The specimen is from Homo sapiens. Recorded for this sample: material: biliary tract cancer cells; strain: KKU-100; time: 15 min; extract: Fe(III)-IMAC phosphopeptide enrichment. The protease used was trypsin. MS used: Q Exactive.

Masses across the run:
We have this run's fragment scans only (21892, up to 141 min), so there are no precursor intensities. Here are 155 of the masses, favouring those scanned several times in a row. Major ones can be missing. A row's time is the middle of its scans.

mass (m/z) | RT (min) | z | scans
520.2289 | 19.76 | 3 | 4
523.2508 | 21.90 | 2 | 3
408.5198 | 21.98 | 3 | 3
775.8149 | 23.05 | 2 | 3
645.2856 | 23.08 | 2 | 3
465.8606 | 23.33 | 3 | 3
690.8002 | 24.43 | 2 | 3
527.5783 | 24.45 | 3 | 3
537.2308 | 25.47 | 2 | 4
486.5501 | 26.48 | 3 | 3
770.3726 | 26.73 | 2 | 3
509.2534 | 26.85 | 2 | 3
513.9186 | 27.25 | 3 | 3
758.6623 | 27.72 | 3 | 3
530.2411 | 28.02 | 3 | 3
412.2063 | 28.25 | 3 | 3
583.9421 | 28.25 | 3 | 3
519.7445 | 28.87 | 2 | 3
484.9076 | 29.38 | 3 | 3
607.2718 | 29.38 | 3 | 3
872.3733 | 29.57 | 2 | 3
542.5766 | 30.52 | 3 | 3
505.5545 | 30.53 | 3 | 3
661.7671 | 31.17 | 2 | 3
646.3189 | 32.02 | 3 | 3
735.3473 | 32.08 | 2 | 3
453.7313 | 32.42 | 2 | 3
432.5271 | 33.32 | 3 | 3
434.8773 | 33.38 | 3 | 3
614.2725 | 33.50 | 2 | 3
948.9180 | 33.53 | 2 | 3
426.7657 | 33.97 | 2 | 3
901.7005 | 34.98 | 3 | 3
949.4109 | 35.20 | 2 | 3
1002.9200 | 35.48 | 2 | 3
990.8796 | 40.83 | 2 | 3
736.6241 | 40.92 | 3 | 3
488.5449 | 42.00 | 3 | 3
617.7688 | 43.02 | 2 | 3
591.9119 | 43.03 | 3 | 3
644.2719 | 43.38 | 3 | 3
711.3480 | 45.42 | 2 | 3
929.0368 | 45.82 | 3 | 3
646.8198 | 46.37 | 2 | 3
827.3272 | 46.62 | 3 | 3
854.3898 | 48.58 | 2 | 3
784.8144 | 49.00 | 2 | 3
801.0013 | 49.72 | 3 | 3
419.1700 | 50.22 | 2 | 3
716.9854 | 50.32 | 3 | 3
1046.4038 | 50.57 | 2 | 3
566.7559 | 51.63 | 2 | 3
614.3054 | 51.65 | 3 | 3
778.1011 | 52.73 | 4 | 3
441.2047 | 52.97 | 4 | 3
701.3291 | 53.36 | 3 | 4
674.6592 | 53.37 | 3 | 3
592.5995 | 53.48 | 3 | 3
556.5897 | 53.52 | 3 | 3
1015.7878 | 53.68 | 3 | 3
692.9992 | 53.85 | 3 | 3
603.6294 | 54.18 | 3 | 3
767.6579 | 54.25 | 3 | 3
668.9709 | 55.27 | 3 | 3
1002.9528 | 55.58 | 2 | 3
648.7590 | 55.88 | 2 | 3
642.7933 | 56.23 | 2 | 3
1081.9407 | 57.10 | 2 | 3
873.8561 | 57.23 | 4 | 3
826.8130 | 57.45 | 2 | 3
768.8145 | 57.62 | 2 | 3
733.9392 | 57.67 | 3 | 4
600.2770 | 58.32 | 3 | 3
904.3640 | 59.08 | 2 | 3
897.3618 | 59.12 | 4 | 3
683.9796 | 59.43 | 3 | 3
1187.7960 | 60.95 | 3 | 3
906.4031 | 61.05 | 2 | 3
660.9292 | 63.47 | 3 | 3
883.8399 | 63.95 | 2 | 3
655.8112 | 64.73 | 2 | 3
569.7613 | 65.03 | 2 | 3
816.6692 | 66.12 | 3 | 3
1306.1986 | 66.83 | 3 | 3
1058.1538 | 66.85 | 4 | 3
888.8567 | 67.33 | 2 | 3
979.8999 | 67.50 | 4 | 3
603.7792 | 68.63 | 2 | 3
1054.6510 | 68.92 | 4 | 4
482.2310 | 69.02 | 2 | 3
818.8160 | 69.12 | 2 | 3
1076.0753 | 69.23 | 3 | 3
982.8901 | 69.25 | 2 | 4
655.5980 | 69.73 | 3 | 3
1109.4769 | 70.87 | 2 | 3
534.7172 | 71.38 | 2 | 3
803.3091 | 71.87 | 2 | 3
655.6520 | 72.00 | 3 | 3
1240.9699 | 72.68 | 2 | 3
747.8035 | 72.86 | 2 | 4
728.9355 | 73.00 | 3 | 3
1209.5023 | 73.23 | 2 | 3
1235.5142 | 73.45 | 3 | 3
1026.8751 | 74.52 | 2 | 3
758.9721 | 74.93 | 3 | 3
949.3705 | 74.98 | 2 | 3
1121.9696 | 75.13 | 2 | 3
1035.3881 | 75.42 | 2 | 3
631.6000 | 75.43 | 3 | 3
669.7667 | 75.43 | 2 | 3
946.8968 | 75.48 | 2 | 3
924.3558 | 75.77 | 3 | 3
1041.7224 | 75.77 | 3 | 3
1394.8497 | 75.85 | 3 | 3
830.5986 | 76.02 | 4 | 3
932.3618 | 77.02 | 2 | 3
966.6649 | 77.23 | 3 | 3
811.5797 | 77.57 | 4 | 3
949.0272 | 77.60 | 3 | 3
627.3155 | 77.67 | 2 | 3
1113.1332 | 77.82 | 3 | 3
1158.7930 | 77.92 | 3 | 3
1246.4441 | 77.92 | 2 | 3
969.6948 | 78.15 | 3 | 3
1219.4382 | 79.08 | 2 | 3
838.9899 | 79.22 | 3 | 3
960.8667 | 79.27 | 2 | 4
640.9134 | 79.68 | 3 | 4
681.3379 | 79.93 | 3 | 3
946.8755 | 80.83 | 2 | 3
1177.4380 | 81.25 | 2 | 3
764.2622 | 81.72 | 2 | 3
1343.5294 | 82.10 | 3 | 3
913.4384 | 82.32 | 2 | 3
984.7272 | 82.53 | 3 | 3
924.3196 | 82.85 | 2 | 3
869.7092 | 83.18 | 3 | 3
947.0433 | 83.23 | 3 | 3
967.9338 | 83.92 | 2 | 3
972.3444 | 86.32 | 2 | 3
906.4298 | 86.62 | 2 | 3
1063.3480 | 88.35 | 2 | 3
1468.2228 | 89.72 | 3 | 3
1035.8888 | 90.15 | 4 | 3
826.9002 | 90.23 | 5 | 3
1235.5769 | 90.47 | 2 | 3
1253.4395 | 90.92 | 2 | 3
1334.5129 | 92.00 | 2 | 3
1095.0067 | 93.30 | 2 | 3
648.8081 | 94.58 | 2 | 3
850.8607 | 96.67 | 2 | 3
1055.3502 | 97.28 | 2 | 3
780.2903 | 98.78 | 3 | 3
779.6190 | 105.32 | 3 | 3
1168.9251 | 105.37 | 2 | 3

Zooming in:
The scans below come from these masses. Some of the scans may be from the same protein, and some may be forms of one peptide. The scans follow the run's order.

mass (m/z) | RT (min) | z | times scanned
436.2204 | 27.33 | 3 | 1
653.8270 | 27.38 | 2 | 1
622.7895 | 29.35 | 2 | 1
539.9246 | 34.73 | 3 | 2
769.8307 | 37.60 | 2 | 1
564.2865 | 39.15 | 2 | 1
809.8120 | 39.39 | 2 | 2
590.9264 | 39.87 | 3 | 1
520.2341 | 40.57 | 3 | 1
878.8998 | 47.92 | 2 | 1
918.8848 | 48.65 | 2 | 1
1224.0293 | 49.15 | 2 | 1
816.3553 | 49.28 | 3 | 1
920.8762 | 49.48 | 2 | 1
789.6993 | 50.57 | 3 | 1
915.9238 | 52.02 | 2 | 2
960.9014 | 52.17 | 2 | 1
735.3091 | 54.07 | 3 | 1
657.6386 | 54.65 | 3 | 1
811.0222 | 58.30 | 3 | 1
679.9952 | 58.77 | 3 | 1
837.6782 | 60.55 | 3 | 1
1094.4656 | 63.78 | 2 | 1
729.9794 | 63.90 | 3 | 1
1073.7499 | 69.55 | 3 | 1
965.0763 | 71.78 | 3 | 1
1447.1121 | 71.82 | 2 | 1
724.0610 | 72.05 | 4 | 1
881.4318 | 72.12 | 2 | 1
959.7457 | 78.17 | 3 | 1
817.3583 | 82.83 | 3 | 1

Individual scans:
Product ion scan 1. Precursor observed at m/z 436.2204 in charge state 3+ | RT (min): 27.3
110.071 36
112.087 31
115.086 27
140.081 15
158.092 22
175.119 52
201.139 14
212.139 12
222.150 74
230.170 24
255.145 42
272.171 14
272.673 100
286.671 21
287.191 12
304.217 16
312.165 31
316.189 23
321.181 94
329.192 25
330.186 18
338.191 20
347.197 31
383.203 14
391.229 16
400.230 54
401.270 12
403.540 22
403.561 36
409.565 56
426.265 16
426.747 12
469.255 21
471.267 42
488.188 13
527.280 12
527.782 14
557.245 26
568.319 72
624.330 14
Candidate: (tmt)-GRES(ph)PAAGPR [0.99]
Protein: Bromodomain adjacent to zinc finger domain protein 2A (BAZ2A, Q9UIF9)
Annotated peaks: 321.181: b4-H3PO4 2+, 222.150: b2 2+, 568.319: y6, 400.230: y4, 175.119: y1, 255.145: y2-NH3, 471.267: y5, 403.561: precursor-H3PO4 3+, 112.087: immonium R-NH3, 312.165: y3-NH3, 329.192: y3, 230.170: tag ion, 158.092: y1-NH3, 286.671: b3 2+, 469.255: b8-H3PO4 2+, 426.265: b2-NH3, 272.171: y2, 383.203: y4-NH3, 287.191: b1

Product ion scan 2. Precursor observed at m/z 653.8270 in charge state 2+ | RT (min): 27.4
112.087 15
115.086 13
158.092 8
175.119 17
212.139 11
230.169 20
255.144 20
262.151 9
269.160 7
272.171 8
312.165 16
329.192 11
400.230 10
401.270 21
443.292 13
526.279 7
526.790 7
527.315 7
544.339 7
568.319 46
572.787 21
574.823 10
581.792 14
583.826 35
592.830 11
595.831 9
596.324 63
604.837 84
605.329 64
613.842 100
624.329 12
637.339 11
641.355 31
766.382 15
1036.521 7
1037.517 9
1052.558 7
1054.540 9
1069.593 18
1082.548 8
The same neutral mass as scan 1, in a different charge state and at about the same time. Shared peaks include that scan's y1, y2, y3, y4 and y6.
Candidate: (tmt)-GRES(ph)PAAGPR [0.99]
Protein: Bromodomain adjacent to zinc finger domain protein 2A (BAZ2A, Q9UIF9)
Annotated peaks: 604.837: precursor-H3PO4 2+, 568.319: y6, 641.355: b4-H3PO4, 230.169: tag ion, 255.144: y2-NH3, 175.119: y1, 312.165: y3-NH3, 112.087: immonium R-NH3, 766.382: y8-H3PO4, 443.292: b2, 637.339: y7-H3PO4, 329.192: y3, 400.230: y4, 272.171: y2, 158.092: y1-NH3, 544.339: a3

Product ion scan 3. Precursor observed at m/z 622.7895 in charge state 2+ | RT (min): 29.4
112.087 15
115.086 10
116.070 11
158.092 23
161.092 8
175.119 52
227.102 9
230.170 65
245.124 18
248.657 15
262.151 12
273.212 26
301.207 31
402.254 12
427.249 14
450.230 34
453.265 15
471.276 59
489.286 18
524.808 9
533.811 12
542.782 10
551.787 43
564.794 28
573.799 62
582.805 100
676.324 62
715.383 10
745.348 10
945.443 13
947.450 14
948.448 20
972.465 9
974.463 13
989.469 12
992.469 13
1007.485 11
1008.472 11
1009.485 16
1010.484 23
Candidate: (tmt)-ATS(ph)PESTSR [0.98]
Protein: Formin-binding protein 4 (FNBP4, Q8N3X1)
Annotated peaks: 230.170: tag ion, 573.799: precursor-H3PO4 2+, 676.324: y6, 471.276: b3-H3PO4, 175.119: y1, 450.230: y4, 301.207: b1, 273.212: a1, 158.092: y1-NH3, 245.124: y2-NH3, 112.087: immonium R-NH3, 402.254: b2, 262.151: y2, 745.348: y7-H3PO4, 227.102: int(PE)

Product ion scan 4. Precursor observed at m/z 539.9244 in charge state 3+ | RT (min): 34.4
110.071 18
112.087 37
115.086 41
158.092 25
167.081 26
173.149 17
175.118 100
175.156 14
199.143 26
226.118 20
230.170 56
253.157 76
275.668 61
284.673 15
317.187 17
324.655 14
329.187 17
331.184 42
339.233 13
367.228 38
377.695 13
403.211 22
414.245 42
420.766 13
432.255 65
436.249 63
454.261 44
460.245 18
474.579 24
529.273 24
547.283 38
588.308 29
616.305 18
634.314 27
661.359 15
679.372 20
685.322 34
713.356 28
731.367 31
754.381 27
Candidate: (tmt)-HGVHMM(ox)VAT(ph)PGR [0.45] / (tmt)-HGVHM(ox)MVAT(ph)PGR [0.45]
Localization is not certain.
Protein: Probable ATP-dependent RNA helicase DDX41 (DDX41, Q9UJV9)
Annotated peaks for the leading candidate: 175.118: y1, 253.157: b3-H2O 2+, 230.170: tag ion, 367.228: b1, 112.087: immonium R-NH3, 158.092: y1-NH3, 110.071: immonium H, 329.187: y3, 339.233: a1

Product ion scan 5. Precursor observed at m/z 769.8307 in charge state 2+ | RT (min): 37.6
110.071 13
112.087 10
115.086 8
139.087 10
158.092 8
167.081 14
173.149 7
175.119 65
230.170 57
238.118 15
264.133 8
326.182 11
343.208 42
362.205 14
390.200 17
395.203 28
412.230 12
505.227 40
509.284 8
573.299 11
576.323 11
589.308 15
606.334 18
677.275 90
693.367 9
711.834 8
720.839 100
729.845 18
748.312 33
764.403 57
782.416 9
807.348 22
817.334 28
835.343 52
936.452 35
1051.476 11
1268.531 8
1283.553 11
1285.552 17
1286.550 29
Candidate: (tmt)-C(cam)DGDASPPS(ph)PAR [0.99]
Protein: Histone RNA hairpin-binding protein (SLBP, Q14493)
Annotated peaks: 720.839: precursor-H3PO4 2+, 677.275: b4, 175.119: y1, 764.403: y8-H3PO4, 230.170: tag ion, 835.343: b6, 343.208: y3, 505.227: b2, 936.452: y10-H3PO4, 748.312: b5, 817.334: b6-H2O, 807.348: a6, 606.334: y6-H3PO4, 390.200: b1, 362.205: a1, 412.230: y4-H3PO4, 326.182: y3-NH3, 1051.476: y11-H3PO4, 112.087: immonium R-NH3, 693.367: y7-H3PO4, 158.092: y1-NH3, 509.284: y5-H3PO4

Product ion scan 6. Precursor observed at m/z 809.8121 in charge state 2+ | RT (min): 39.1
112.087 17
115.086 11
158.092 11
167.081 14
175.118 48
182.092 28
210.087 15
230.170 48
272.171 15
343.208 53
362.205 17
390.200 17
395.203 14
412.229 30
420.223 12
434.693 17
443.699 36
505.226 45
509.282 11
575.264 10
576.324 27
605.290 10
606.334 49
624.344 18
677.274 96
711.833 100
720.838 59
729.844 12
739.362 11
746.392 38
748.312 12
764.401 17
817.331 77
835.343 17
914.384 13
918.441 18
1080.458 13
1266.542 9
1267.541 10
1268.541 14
Relative to scan 5, this peptide measures about 79.96 Da heavier. Shared peaks include scan 5's b1, b2, b4, b5, y1 and y3.
Candidate: (tmt)-C(cam)DGDAS(ph)PPS(ph)PAR [0.99]
Protein: Histone RNA hairpin-binding protein (SLBP, Q14493)
Annotated peaks: 677.274: b4, 817.331: b6-H3PO4, 343.208: y3, 606.334: y6-H3PO4, 175.118: y1, 230.170: tag ion, 505.226: b2, 412.229: y4-H3PO4, 362.205: a1, 390.200: b1, 112.087: immonium R-NH3, 914.384: b7-H3PO4, 748.312: b5, 509.282: y5-H3PO4, 158.092: y1-NH3

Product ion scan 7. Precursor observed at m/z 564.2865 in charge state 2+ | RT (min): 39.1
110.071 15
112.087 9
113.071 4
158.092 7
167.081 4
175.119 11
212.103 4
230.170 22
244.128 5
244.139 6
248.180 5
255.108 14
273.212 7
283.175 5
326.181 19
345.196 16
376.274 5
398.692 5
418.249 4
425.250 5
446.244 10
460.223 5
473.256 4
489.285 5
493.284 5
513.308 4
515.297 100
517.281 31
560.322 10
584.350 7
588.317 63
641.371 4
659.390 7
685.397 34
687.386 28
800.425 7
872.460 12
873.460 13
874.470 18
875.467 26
Candidate: (tmt)-DTAAVVS(ph)R [0.99]
Protein: Rab11 family-interacting protein 1 (RAB11FIP1, Q6WKZ4)
Annotated peaks: 515.297: precursor-H3PO4 2+, 588.317: b4, 685.397: y7-H3PO4, 517.281: b3, 687.386: b5, 230.170: tag ion, 345.196: b1, 175.119: y1, 446.244: b2, 560.322: a4, 112.087: immonium R-NH3, 158.092: y1-NH3, 584.350: y6-H3PO4, 659.390: a5, 244.139: y2-H3PO4, 489.285: a3, 244.128: int(TAA), 513.308: y5-H3PO4, 418.249: a2

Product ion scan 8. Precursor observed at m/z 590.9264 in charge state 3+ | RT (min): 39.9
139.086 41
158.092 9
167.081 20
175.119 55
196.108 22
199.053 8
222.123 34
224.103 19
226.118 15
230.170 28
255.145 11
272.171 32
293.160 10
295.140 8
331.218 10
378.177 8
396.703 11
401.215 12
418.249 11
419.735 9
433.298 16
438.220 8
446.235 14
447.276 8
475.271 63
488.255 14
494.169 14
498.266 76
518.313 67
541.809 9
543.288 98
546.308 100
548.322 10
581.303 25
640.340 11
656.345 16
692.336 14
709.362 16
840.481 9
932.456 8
Candidate: (tmt)-TSGAPGS(ph)PQT(ph)PPER [0.98]
Protein: Protein HEXIM2 (HEXIM2, Q96MH2)
Annotated peaks: 546.308: b4, 498.266: y4, 518.313: a4, 475.271: b3, 175.119: y1, 230.170: tag ion, 581.303: y5-H3PO4, 709.362: y6-H3PO4, 226.118: int(GAP), 401.215: y3, 418.249: b2, 331.218: b1, 158.092: y1-NH3, 447.276: a3

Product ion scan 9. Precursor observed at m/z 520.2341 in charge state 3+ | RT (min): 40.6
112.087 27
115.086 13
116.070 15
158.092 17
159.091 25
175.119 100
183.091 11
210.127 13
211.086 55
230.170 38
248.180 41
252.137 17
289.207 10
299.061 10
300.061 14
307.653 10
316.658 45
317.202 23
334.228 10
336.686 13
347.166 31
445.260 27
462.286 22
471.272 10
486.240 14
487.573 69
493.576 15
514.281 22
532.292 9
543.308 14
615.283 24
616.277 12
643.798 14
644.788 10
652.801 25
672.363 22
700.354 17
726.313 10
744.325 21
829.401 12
Candidate: (tmt)-SQS(ph)WEERGDR [0.98]
Protein: GRB10-interacting GYF protein 2 (GIGYF2, Q6Y7W6)
Annotated peaks: 175.119: y1, 487.573: precursor-H3PO4 3+, 316.658: y5 2+, 230.170: tag ion, 347.166: y3, 112.087: immonium R-NH3, 445.260: b2, 159.091: immonium W, 615.283: y5-NH3, 317.202: b1, 514.281: b3-H3PO4, 744.325: y6-NH3, 700.354: b4-H3PO4, 158.092: y1-NH3, 252.137: y4 2+, 486.240: y4-NH3, 643.798: b9-H3PO4 2+, 829.401: b5-H3PO4, 289.207: a1, 307.653: y5-H2O 2+

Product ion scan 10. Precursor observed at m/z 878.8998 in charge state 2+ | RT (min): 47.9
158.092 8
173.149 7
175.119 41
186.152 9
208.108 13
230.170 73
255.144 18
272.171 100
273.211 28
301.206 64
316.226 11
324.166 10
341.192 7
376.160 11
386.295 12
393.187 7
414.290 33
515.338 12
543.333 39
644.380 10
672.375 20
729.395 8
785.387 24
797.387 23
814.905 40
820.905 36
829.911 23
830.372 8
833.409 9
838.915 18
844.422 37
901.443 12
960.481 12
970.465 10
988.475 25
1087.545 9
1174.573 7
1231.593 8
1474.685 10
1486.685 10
Candidate: (tmt)-ALEEGDGSVSGSS(ph)PR [0.98]
Protein: Formin-binding protein 4 (FNBP4, Q8N3X1)
Annotated peaks: 272.171: y2, 230.170: tag ion, 301.206: b1, 175.119: y1, 543.333: b3, 844.422: b6, 414.290: b2, 273.211: a1, 988.475: b8, 829.911: precursor-H3PO4 2+, 672.375: b4, 255.144: y2-NH3, 901.443: b7, 960.481: a8, 515.338: a3, 386.295: a2, 376.160: y7-H2O 2+, 644.380: a4, 970.465: b8-H2O, 1087.545: b9, 158.092: y1-NH3, 729.395: b5, 1231.593: b11, 1174.573: b10, 341.192: y3-H3PO4

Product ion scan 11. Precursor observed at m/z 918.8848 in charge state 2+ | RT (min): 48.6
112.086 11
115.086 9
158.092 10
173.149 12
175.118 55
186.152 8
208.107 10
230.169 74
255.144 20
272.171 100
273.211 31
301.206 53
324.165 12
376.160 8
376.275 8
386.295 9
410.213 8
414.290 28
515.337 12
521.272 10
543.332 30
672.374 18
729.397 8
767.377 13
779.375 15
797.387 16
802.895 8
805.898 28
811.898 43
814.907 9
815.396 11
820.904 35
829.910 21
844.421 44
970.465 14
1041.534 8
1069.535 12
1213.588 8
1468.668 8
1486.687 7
Relative to scan 10, this peptide measures about 79.97 Da heavier. Recurring here: scan 10's b1, b2, b3, b4, b5, b6, y1 and y2.
Candidate: (tmt)-ALEEGDGS(ph)VSGSS(ph)PR [0.75] / (tmt)-ALEEGDGSVS(ph)GSS(ph)PR [0.10] / (tmt)-ALEEGDGS(ph)VSGS(ph)SPR [0.05]
Localization is not certain.
Protein: Formin-binding protein 4 (FNBP4, Q8N3X1)
Annotated peaks for the leading candidate: 272.171: y2, 230.169: tag ion, 175.118: y1, 301.206: b1, 844.421: b6, 273.211: a1, 543.332: b3, 414.290: b2, 255.144: y2-NH3, 672.374: b4, 970.465: b8-H3PO4, 515.337: a3, 1069.535: b9-H3PO4, 112.086: immonium R-NH3, 158.092: y1-NH3, 386.295: a2, 1213.588: b11-H3PO4, 376.160: y7-H2O 2+, 729.397: b5

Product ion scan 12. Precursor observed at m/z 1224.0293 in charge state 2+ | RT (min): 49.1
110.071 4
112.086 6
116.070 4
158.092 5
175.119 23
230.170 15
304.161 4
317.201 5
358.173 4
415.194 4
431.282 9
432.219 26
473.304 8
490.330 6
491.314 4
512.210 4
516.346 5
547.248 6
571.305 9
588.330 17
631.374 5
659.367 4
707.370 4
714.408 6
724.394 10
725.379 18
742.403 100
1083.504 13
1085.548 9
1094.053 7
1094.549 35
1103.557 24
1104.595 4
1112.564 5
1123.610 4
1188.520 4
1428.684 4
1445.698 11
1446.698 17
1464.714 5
Candidate: (tmt)-SRDAT(ph)PPVS(ph)PINM(ox)EDQER [0.99]
Protein: Transcription factor JunB (JUNB, P17275)
Annotated peaks: 742.403: b5-H3PO4, 432.219: y3, 175.119: y1, 588.330: b3, 230.170: tag ion, 1083.504: y9-CH4SO, 571.305: b3-NH3, 473.304: b2, 547.248: y4, 112.086: immonium R-NH3, 631.374: a4, 158.092: y1-NH3, 317.201: b1, 415.194: y3-NH3, 659.367: b4, 304.161: y2

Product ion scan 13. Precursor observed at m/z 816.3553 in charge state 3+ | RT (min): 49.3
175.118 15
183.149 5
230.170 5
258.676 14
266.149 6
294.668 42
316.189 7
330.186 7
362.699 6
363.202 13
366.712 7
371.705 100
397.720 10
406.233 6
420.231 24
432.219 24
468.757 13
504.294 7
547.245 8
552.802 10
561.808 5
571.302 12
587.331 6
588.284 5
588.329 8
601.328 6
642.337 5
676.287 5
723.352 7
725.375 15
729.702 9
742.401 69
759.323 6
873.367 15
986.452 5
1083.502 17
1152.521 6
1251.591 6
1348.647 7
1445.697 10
The same neutral mass as scan 12, at another charge and at about the same time. Recurring here: that scan's b3, y1, y3 and y4.
Candidate: (tmt)-SRDAT(ph)PPVS(ph)PINM(ox)EDQER [0.99]
Protein: Transcription factor JunB (JUNB, P17275)
Annotated peaks: 371.705: b5-H3PO4 2+, 742.401: b5-H3PO4, 294.668: b3 2+, 420.231: b6-H3PO4 2+, 432.219: y3, 1083.502: y9-CH4SO, 873.367: y7-CH4SO, 175.118: y1, 468.757: b7-H3PO4 2+, 571.302: b3-NH3, 547.245: y4, 588.329: b3, 330.186: b4 2+, 759.323: y6-CH4SO, 230.170: tag ion, 676.287: y5, 986.452: y8-CH4SO, 642.337: b4-NH3

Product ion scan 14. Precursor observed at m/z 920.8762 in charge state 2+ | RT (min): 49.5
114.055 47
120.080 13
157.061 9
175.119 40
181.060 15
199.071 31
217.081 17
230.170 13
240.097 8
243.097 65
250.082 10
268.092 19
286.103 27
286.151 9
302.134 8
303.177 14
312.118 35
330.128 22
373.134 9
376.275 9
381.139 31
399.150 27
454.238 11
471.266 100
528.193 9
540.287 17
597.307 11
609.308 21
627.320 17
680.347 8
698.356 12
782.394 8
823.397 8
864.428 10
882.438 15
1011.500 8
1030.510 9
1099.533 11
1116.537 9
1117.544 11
Candidate: no confident match

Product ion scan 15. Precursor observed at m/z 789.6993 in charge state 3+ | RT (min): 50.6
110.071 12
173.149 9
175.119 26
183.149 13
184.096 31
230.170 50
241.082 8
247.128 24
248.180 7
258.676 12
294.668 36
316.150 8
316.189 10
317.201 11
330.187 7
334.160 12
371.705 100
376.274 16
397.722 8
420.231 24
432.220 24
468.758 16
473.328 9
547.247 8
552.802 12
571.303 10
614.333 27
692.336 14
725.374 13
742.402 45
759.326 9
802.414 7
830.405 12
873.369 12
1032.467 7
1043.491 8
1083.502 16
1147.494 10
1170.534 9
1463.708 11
Against scan 12, this peptide measures about 79.97 Da lighter. Recurring here: that scan's b1, y1, y3 and y4.
Candidate: (tmt)-SRDAT(ph)PPVSPINM(ox)EDQER [0.99]
Protein: Transcription factor JunB (JUNB, P17275)
Annotated peaks: 371.705: b5-H3PO4 2+, 230.170: tag ion, 742.402: b5-H3PO4, 294.668: b3 2+, 175.119: y1, 432.220: y3, 420.231: b6-H3PO4 2+, 468.758: b7-H3PO4 2+, 1083.502: y9-CH4SO, 873.369: y7-CH4SO, 1463.708: y13-CH4SO, 317.201: b1, 571.303: b3-NH3, 1147.494: y9, 1170.534: y10-CH4SO, 759.326: y6-CH4SO, 547.247: y4, 1032.467: b16 2+, 330.187: b4 2+

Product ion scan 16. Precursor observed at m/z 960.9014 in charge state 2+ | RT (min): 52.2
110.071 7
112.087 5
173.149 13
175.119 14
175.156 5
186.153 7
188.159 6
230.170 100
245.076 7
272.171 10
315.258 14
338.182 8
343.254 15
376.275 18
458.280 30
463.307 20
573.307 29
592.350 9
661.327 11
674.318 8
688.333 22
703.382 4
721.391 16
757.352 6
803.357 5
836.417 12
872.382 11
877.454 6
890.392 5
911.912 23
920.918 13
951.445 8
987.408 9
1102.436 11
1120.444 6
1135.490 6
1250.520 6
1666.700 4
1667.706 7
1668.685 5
Candidate: (tmt)-LDDDS(ph)DDDEESK(tmt) [0.99]
Protein: Splicing factor, suppressor of white-apricot homolog (SFSWAP, Q12872)
Annotated peaks: 230.170: tag ion, 458.280: b2, 573.307: b3, 911.912: precursor-H3PO4 2+, 688.333: b4, 463.307: y2, 376.275: y1, 721.391: y4, 343.254: b1, 315.258: a1, 836.417: y5, 872.382: b6-H3PO4, 1102.436: b8-H3PO4, 592.350: y3, 987.408: b7-H3PO4, 951.445: y6, 245.076: int(DE), 1250.520: y9-H3PO4, 1135.490: y8-H3PO4, 757.352: b5-H3PO4, 703.382: y4-H2O

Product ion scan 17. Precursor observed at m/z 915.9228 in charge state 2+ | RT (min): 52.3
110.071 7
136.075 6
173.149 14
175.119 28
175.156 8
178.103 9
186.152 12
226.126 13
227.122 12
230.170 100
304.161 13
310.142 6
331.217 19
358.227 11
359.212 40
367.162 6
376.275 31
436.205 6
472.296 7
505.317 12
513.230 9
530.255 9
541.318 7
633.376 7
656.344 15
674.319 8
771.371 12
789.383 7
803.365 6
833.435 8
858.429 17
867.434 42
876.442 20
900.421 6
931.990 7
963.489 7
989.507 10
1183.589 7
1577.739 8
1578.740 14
Candidate: (tmt)-EGEEAT(ph)AEAEEK(tmt) [0.90]
Protein: Protein flightless-1 homolog (FLII, Q13045)
Annotated peaks: 230.170: tag ion, 359.212: b1, 376.275: y1, 331.217: a1, 505.317: y2, 674.319: b4

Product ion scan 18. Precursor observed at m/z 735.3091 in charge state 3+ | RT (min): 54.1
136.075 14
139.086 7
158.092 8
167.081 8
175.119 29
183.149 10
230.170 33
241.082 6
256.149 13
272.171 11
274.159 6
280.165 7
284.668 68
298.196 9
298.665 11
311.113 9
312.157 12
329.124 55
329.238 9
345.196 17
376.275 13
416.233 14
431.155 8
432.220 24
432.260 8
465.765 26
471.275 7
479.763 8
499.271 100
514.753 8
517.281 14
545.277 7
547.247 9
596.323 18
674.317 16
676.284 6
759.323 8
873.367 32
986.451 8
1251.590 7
Against scan 15, the neutral mass is about 163.17 Da lighter. Recurring here: that scan's y1, y3 and y4.
Candidate: (tmt)-DAT(ph)PPVS(ph)PINM(ox)EDQER [0.99]
Protein: Transcription factor JunB (JUNB, P17275)
Annotated peaks: 499.271: b3-H3PO4, 230.170: tag ion, 873.367: y7-CH4SO, 175.119: y1, 432.220: y3, 596.323: b4-H3PO4, 345.196: b1, 416.233: b2, 547.247: y4, 759.323: y6-CH4SO, 986.451: y8-CH4SO, 158.092: y1-NH3, 676.284: y5

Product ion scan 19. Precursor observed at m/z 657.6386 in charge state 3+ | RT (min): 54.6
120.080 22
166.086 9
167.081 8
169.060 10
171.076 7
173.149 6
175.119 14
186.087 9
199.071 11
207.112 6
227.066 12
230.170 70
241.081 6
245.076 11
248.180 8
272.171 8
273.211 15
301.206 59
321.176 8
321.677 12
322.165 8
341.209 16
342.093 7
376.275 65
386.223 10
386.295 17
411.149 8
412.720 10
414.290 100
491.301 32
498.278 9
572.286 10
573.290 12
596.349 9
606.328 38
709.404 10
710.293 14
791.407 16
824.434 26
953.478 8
Candidate: (tmt)-ALPS(ph)EDEEGQDDK(tmt) [0.99]
Protein: Nesprin-1 (SYNE1, Q8NF91)
Annotated peaks: 414.290: b2, 230.170: tag ion, 376.275: y1, 301.206: b1, 606.328: y3, 491.301: y2, 824.434: b6-H3PO4, 386.295: a2, 791.407: y5, 273.211: a1, 227.066: int(ED-H2O), 245.076: int(ED), 709.404: b5-H3PO4, 186.087: int(GQ), 953.478: b7-H3PO4

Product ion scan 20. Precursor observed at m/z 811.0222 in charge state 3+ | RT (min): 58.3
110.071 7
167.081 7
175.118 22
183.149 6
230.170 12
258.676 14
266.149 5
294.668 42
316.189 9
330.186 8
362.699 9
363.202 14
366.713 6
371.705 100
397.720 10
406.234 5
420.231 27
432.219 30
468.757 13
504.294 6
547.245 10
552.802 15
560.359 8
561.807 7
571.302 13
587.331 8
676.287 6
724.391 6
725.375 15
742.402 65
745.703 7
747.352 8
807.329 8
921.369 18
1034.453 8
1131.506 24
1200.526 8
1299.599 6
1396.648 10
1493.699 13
Relative to scan 12, this peptide measures about 16.00 Da lighter. Recurring here: that scan's y1, y3 and y4.
Candidate: (tmt)-SRDAT(ph)PPVS(ph)PINMEDQER [0.99]
Protein: Transcription factor JunB (JUNB, P17275)
Annotated peaks: 371.705: b5-H3PO4 2+, 742.402: b5-H3PO4, 294.668: b3 2+, 432.219: y3, 420.231: b6-H3PO4 2+, 1131.506: y9, 175.118: y1, 921.369: y7, 1493.699: y13-H3PO4, 571.302: b3-NH3, 468.757: b7-H3PO4 2+, 230.170: tag ion, 547.245: y4, 1396.648: y12-H3PO4, 330.186: b4 2+, 1034.453: y8, 747.352: y13-H3PO4 2+, 807.329: y6, 1200.526: y10-H3PO4, 1299.599: y11-H3PO4, 676.287: y5

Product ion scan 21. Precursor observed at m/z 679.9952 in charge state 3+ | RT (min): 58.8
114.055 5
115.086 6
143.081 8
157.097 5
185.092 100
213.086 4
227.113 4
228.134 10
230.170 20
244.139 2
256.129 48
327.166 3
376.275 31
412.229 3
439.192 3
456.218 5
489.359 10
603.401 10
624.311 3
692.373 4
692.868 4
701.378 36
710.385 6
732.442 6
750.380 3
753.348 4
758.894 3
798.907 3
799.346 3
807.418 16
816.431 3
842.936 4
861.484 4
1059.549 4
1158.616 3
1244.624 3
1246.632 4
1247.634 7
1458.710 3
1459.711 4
Candidate: (ac)-AAAAPDSRVS(ph)EEENLK(tmt) [0.80] / (ac)-AAAAPDS(ph)RVSEEENLK(tmt) [0.20]
Localization is not certain.
Protein: RRP15-like protein (RRP15, Q9Y3B9)
Annotated peaks for the leading candidate: 185.092: b2, 256.129: b3, 701.378: y10-H3PO4 2+, 376.275: y1, 230.170: tag ion, 807.418: y12-H3PO4 2+, 489.359: y2, 228.134: a3, 603.401: y3, 143.081: int(AA), 115.086: int(AA-CO), 732.442: y4, 114.055: b1, 157.097: a2, 456.218: int(PDSR), 213.086: int(PD), 861.484: y5, 842.936: y13-H3PO4 2+, 1059.549: y7-H3PO4, 1158.616: y8-H3PO4, 758.894: y11-H3PO4 2+, 327.166: b4, 244.139: int(SR)

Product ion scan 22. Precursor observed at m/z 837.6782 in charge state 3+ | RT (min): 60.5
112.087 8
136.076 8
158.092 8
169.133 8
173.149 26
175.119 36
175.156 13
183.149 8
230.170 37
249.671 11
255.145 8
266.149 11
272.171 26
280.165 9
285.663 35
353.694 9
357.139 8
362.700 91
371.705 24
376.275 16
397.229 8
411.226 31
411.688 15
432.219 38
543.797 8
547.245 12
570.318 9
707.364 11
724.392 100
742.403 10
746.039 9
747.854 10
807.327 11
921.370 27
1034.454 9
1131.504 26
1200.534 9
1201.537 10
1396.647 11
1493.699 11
Compared with scan 20, the neutral mass is about 79.97 Da heavier. Shared peaks include scan 20's y1, y3, y4, y6, y7, y8 and y9.
Candidate: (tmt)-S(ph)RDAT(ph)PPVS(ph)PINMEDQER [0.98]
Protein: Transcription factor JunB (JUNB, P17275)
Annotated peaks: 432.219: y3, 230.170: tag ion, 175.119: y1, 285.663: b3-H3PO4 2+, 921.370: y7, 1131.504: y9, 411.688: b5-H3PO4 2+, 547.245: y4, 1493.699: y13-H3PO4, 807.327: y6, 1396.647: y12-H3PO4, 1201.537: y10-H3PO4 iso1, 1034.454: y8, 570.318: b3-H3PO4, 1200.534: y10-H3PO4, 112.087: immonium R-NH3, 158.092: y1-NH3

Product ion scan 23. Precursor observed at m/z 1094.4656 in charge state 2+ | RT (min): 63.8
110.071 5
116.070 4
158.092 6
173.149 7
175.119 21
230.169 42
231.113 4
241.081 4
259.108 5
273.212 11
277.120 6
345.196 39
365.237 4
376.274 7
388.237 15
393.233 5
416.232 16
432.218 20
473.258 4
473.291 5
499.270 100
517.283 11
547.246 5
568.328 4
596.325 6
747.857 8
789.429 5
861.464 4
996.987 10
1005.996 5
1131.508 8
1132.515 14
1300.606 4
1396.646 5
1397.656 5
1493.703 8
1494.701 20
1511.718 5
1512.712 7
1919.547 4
Against scan 18, this peptide measures about 15.99 Da lighter. The peaks in common include that scan's b1, b2, y1, y3 and y4.
Candidate: (tmt)-DAT(ph)PPVS(ph)PINMEDQER [0.99]
Protein: Transcription factor JunB (JUNB, P17275)
Annotated peaks: 499.270: b3-H3PO4, 230.169: tag ion, 345.196: b1, 175.119: y1, 432.218: y3, 416.232: b2, 388.237: a2, 1493.703: y13-H3PO4, 1131.508: y9, 158.092: y1-NH3, 596.325: b4-H3PO4, 1397.656: y12-H3PO4 iso1, 547.246: y4, 1396.646: y12-H3PO4

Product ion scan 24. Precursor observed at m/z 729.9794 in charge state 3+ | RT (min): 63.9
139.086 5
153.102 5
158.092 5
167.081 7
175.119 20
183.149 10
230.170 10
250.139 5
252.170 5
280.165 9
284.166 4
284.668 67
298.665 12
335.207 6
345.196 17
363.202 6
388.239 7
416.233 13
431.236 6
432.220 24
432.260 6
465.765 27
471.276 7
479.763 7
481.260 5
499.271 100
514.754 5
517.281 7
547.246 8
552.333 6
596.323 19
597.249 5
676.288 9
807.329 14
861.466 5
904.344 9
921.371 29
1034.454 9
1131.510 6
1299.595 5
Same neutral mass as scan 23, at another charge and at about the same time. Shared peaks include that scan's b1, b2, y1, y3, y4 and y9.
Candidate: (tmt)-DAT(ph)PPVS(ph)PINMEDQER [0.99]
Protein: Transcription factor JunB (JUNB, P17275)
Annotated peaks: 499.271: b3-H3PO4, 921.371: y7, 432.220: y3, 175.119: y1, 596.323: b4-H3PO4, 345.196: b1, 807.329: y6, 416.233: b2, 230.170: tag ion, 904.344: y7-NH3, 1034.454: y8, 676.288: y5, 547.246: y4, 388.239: a2, 1131.510: y9, 1299.595: y11-H3PO4, 597.249: b3, 158.092: y1-NH3

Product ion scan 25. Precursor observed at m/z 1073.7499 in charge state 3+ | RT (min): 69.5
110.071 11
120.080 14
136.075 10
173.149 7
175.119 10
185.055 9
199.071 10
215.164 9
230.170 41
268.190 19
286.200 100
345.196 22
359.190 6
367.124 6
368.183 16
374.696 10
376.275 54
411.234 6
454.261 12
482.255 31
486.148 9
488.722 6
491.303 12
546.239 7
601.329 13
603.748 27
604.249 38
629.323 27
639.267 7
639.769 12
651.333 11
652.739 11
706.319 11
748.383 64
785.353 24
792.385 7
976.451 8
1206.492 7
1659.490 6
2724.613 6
Candidate: (tmt)-DHFYS(ph)DDDAIEADS(ph)EGDAEPC(cam)DK(tmt) [0.99]
Protein: RRP15-like protein (RRP15, Q9Y3B9)
Annotated peaks: 748.383: y4, 376.275: y1, 230.170: tag ion, 604.249: b8-H3PO4 2+ iso1, 482.255: b2, 603.748: b8-H3PO4 2+, 629.323: b3, 345.196: b1, 120.080: immonium F, 601.329: a3, 454.261: a2, 491.303: y2, 652.739: b8 2+, 651.333: y3, 110.071: immonium H, 136.075: immonium Y, 374.696: y4 2+, 1206.492: b8-H3PO4, 639.267: b9-H3PO4 2+, 546.239: b7-H3PO4 2+, 792.385: b4, 488.722: b6-H3PO4 2+

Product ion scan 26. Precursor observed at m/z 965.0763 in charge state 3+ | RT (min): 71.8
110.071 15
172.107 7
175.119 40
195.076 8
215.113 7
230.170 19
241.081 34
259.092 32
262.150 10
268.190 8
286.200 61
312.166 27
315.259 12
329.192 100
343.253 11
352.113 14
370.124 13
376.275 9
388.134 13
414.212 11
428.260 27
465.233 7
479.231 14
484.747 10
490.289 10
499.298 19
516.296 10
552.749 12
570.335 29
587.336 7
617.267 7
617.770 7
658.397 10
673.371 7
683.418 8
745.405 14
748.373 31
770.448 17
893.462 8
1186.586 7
Candidate: (tmt)-IM(ox)EET(ph)SGM(ox)EEEEEEESIAAVPGR [0.45] / (tmt)-IM(ox)EETS(ph)GM(ox)EEEEEEESIAAVPGR [0.40]
Localization is not certain.
Protein: Bromodomain adjacent to zinc finger domain protein 2A (BAZ2A, Q9UIF9)
Annotated peaks for the leading candidate: 329.192: y3, 175.119: y1, 241.081: int(EE-H2O), 259.092: int(EE), 748.373: b4, 570.335: y6, 428.260: y4, 312.166: y3-NH3, 230.170: tag ion, 499.298: y5, 770.448: y8, 388.134: int(EEE), 370.124: int(EEE-H2O), 315.259: a1, 343.253: b1, 490.289: b2, 683.418: y7, 215.113: y2-NH3

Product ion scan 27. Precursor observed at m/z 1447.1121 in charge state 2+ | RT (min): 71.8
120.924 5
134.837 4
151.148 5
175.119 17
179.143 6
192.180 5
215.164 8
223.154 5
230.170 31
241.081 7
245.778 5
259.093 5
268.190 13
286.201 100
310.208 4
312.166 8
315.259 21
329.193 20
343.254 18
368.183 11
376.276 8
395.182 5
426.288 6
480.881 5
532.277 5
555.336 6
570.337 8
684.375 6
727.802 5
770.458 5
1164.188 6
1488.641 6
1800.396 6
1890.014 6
Candidate: (tmt)-IM(ox)EETS(ph)GM(ox)EEEEEEESIAAVPGR [0.30] / (tmt)-IM(ox)EET(ph)SGM(ox)EEEEEEESIAAVPGR [0.25] / (tmt)-IM(ox)EETSGM(ox)EEEEEEES(ph)IAAVPGR [0.05]
Localization is not certain.
Protein: Bromodomain adjacent to zinc finger domain protein 2A (BAZ2A, Q9UIF9), if the peptide is right
Annotated peaks for the leading candidate: 230.170: tag ion, 315.259: a1, 329.193: y3, 343.254: b1, 175.119: y1, 570.337: y6, 312.166: y3-NH3, 684.375: b4-CH4SO, 555.336: b3-CH4SO, 426.288: b2-CH4SO, 770.458: y8

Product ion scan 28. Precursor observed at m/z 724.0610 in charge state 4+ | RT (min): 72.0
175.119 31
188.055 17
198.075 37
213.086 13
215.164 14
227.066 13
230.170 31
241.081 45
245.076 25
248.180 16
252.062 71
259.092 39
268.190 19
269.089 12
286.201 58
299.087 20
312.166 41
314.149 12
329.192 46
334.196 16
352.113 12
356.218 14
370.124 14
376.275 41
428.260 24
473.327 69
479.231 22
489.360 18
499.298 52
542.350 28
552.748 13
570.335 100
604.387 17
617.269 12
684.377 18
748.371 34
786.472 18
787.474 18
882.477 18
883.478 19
Candidate: (tmt)-IM(ox)EET(ph)SGM(ox)EEEEEEESIAAVPGR [0.35] / (tmt)-IM(ox)EETSGM(ox)EEEEEEES(ph)IAAVPGR [0.30] / (tmt)-IM(ox)EETS(ph)GM(ox)EEEEEEESIAAVPGR [0.20]
Localization is not certain.
Protein: Bromodomain adjacent to zinc finger domain protein 2A (BAZ2A, Q9UIF9)
Annotated peaks for the leading candidate: 570.335: y6, 499.298: y5, 329.192: y3, 312.166: y3-NH3, 748.371: b4, 230.170: tag ion, 175.119: y1, 428.260: y4, 684.377: b4-CH4SO

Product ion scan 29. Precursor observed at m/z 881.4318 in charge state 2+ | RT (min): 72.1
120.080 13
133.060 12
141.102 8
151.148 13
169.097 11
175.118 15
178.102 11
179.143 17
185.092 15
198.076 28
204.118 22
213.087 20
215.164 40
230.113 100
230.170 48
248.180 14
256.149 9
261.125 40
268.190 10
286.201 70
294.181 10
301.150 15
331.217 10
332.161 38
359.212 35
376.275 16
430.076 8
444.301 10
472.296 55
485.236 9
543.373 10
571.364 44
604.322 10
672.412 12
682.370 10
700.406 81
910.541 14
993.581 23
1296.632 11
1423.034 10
Candidate: (tmt)-ELVEPLT(ph)PSGEAPN [0.90] / (tmt)-ELVEPLTPS(ph)GEAPN [0.10]
Localization is not certain.
Protein: Epidermal growth factor receptor (EGFR, P00533)
Annotated peaks for the leading candidate: 230.113: y2, 700.406: b4, 472.296: b2, 230.170: tag ion, 571.364: b3, 359.212: b1, 993.581: b7-H3PO4, 213.087: y2-NH3, 185.092: int(PS), 301.150: y3, 910.541: b6, 133.060: y1, 672.412: a4, 169.097: int(AP), 444.301: a2, 543.373: a3, 331.217: a1, 141.102: int(AP-CO)

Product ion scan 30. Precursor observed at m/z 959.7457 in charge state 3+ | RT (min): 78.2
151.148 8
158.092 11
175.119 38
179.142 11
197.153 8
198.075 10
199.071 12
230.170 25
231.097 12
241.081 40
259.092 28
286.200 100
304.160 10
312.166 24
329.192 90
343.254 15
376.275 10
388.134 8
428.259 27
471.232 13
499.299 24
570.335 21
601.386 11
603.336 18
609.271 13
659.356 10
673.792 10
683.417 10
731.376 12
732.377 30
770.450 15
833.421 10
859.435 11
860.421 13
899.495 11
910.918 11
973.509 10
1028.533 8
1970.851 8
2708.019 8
Candidate: (tmt)-IMEETS(ph)GM(ox)EEEEEEESIAAVPGR [0.95]
Protein: Bromodomain adjacent to zinc finger domain protein 2A (BAZ2A, Q9UIF9)
Annotated peaks: 329.192: y3, 241.081: int(EE-H2O), 175.119: y1, 732.377: b4, 259.092: int(EE), 428.259: y4, 230.170: tag ion, 312.166: y3-NH3, 499.299: y5, 570.335: y6, 603.336: b3, 770.450: y8, 343.254: b1, 231.097: int(ET), 899.495: y9, 158.092: y1-NH3, 683.417: y7, 833.421: b5, 1028.533: y10, 388.134: int(EEE)

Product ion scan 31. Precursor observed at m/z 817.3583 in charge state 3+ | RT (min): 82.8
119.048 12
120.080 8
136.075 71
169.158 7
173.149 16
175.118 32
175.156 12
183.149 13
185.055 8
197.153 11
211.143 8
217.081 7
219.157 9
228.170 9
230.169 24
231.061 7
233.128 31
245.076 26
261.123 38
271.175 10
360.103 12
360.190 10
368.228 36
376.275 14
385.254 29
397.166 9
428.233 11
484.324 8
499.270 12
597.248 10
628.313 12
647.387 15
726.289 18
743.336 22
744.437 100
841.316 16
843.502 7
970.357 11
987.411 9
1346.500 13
Candidate: (tmt)-S(ph)EAEDEDDEDYVPYVPLR [0.99]
Protein: Probable ATP-dependent RNA helicase DDX41 (DDX41, Q9UJV9)
Annotated peaks: 744.437: y6, 136.075: immonium Y, 261.123: int(PY), 368.228: y3-NH3, 175.118: y1, 233.128: int(PY-CO), 385.254: y3, 245.076: int(ED), 230.169: tag ion, 743.336: b5-H3PO4, 726.289: b4, 841.316: b5, 647.387: y5, 183.149: int(PL-CO), 1346.500: b10-H3PO4, 628.313: b4-H3PO4, 360.103: int(DED), 499.270: b3-H3PO4, 970.357: b6, 428.233: b2-H3PO4, 597.248: b3, 360.190: int(YVP), 271.175: y2-NH3, 987.411: b7-H3PO4, 397.166: b1, 211.143: int(PL), 484.324: y4, 843.502: y7, 217.081: int(ED-CO), 231.061: int(DD)

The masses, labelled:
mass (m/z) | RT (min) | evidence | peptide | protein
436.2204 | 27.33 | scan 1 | (tmt)-GRES(ph)PAAGPR | BAZ2A
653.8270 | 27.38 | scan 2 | (tmt)-GRES(ph)PAAGPR | BAZ2A
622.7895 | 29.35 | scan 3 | (tmt)-ATS(ph)PESTSR | FNBP4
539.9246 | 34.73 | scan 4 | (tmt)-HGVHMM(ox)VAT(ph)PGR (site uncertain) | DDX41
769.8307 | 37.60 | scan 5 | (tmt)-C(cam)DGDASPPS(ph)PAR | SLBP
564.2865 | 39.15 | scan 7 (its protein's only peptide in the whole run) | (tmt)-DTAAVVS(ph)R | RAB11FIP1 (rests on one peptide)
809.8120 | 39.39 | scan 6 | (tmt)-C(cam)DGDAS(ph)PPS(ph)PAR | SLBP
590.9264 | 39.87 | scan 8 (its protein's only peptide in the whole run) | (tmt)-TSGAPGS(ph)PQT(ph)PPER | HEXIM2 (rests on one peptide)
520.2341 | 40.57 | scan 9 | (tmt)-SQS(ph)WEERGDR | GIGYF2
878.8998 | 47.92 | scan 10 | (tmt)-ALEEGDGSVSGSS(ph)PR | FNBP4
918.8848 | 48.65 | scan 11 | (tmt)-ALEEGDGS(ph)VSGSS(ph)PR (site uncertain) | FNBP4
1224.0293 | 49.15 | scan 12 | (tmt)-SRDAT(ph)PPVS(ph)PINM(ox)EDQER | JUNB
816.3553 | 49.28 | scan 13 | (tmt)-SRDAT(ph)PPVS(ph)PINM(ox)EDQER | JUNB
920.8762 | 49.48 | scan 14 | unassigned | -
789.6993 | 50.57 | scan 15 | (tmt)-SRDAT(ph)PPVSPINM(ox)EDQER | JUNB
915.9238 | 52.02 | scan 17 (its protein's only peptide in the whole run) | (tmt)-EGEEAT(ph)AEAEEK(tmt) | FLII (rests on one peptide)
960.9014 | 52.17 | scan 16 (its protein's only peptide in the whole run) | (tmt)-LDDDS(ph)DDDEESK(tmt) | SFSWAP (rests on one peptide)
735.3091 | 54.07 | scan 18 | (tmt)-DAT(ph)PPVS(ph)PINM(ox)EDQER | JUNB
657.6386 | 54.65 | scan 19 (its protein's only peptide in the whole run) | (tmt)-ALPS(ph)EDEEGQDDK(tmt) | SYNE1 (rests on one peptide)
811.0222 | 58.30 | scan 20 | (tmt)-SRDAT(ph)PPVS(ph)PINMEDQER | JUNB
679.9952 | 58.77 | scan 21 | (ac)-AAAAPDSRVS(ph)EEENLK(tmt) (site uncertain) | RRP15
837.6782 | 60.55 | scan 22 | (tmt)-S(ph)RDAT(ph)PPVS(ph)PINMEDQER | JUNB
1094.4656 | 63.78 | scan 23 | (tmt)-DAT(ph)PPVS(ph)PINMEDQER | JUNB
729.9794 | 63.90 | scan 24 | (tmt)-DAT(ph)PPVS(ph)PINMEDQER | JUNB
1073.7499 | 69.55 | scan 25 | (tmt)-DHFYS(ph)DDDAIEADS(ph)EGDAEPC(cam)DK(tmt) | RRP15
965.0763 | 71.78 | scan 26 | (tmt)-IM(ox)EET(ph)SGM(ox)EEEEEEESIAAVPGR (site uncertain) | BAZ2A
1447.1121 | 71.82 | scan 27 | (tmt)-IM(ox)EETS(ph)GM(ox)EEEEEEESIAAVPGR (only a guess) | BAZ2A, if the peptide is right
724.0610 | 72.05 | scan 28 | (tmt)-IM(ox)EET(ph)SGM(ox)EEEEEEESIAAVPGR (site uncertain) | BAZ2A
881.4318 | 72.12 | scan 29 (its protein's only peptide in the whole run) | (tmt)-ELVEPLT(ph)PSGEAPN (site uncertain) | EGFR (rests on one peptide)
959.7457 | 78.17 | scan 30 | (tmt)-IMEETS(ph)GM(ox)EEEEEEESIAAVPGR | BAZ2A
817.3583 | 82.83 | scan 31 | (tmt)-S(ph)EAEDEDDEDYVPYVPLR | DDX41

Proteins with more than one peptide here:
- Scans 1, 2, 26, 28 and 30: 2 peptides of Bromodomain adjacent to zinc finger domain protein 2A (BAZ2A, Q9UIF9). These scans cover residues 1046-1068 and 1767-1776 of its 1905 residues. Scan 27 may belong here too.
- Scans 3, 10 and 11: 2 peptides of Formin-binding protein 4 (FNBP4, Q8N3X1). These scans cover residues 420-434 and 462-470 of its 1017 residues.
- Scans 4 and 31: 2 peptides of Probable ATP-dependent RNA helicase DDX41 (DDX41, Q9UJV9). These scans cover residues 23-40 and 312-323 of its 622 residues.
- Scans 12, 13, 15, 18, 20, 22, 23 and 24: 2 peptides of Transcription factor JunB (JUNB, P17275). These scans cover residues 251-268 of its 347 residues.
- Scans 21 and 25: 2 peptides of RRP15-like protein (RRP15, Q9Y3B9). These scans cover residues 2-17 and 54-76 of its 282 residues.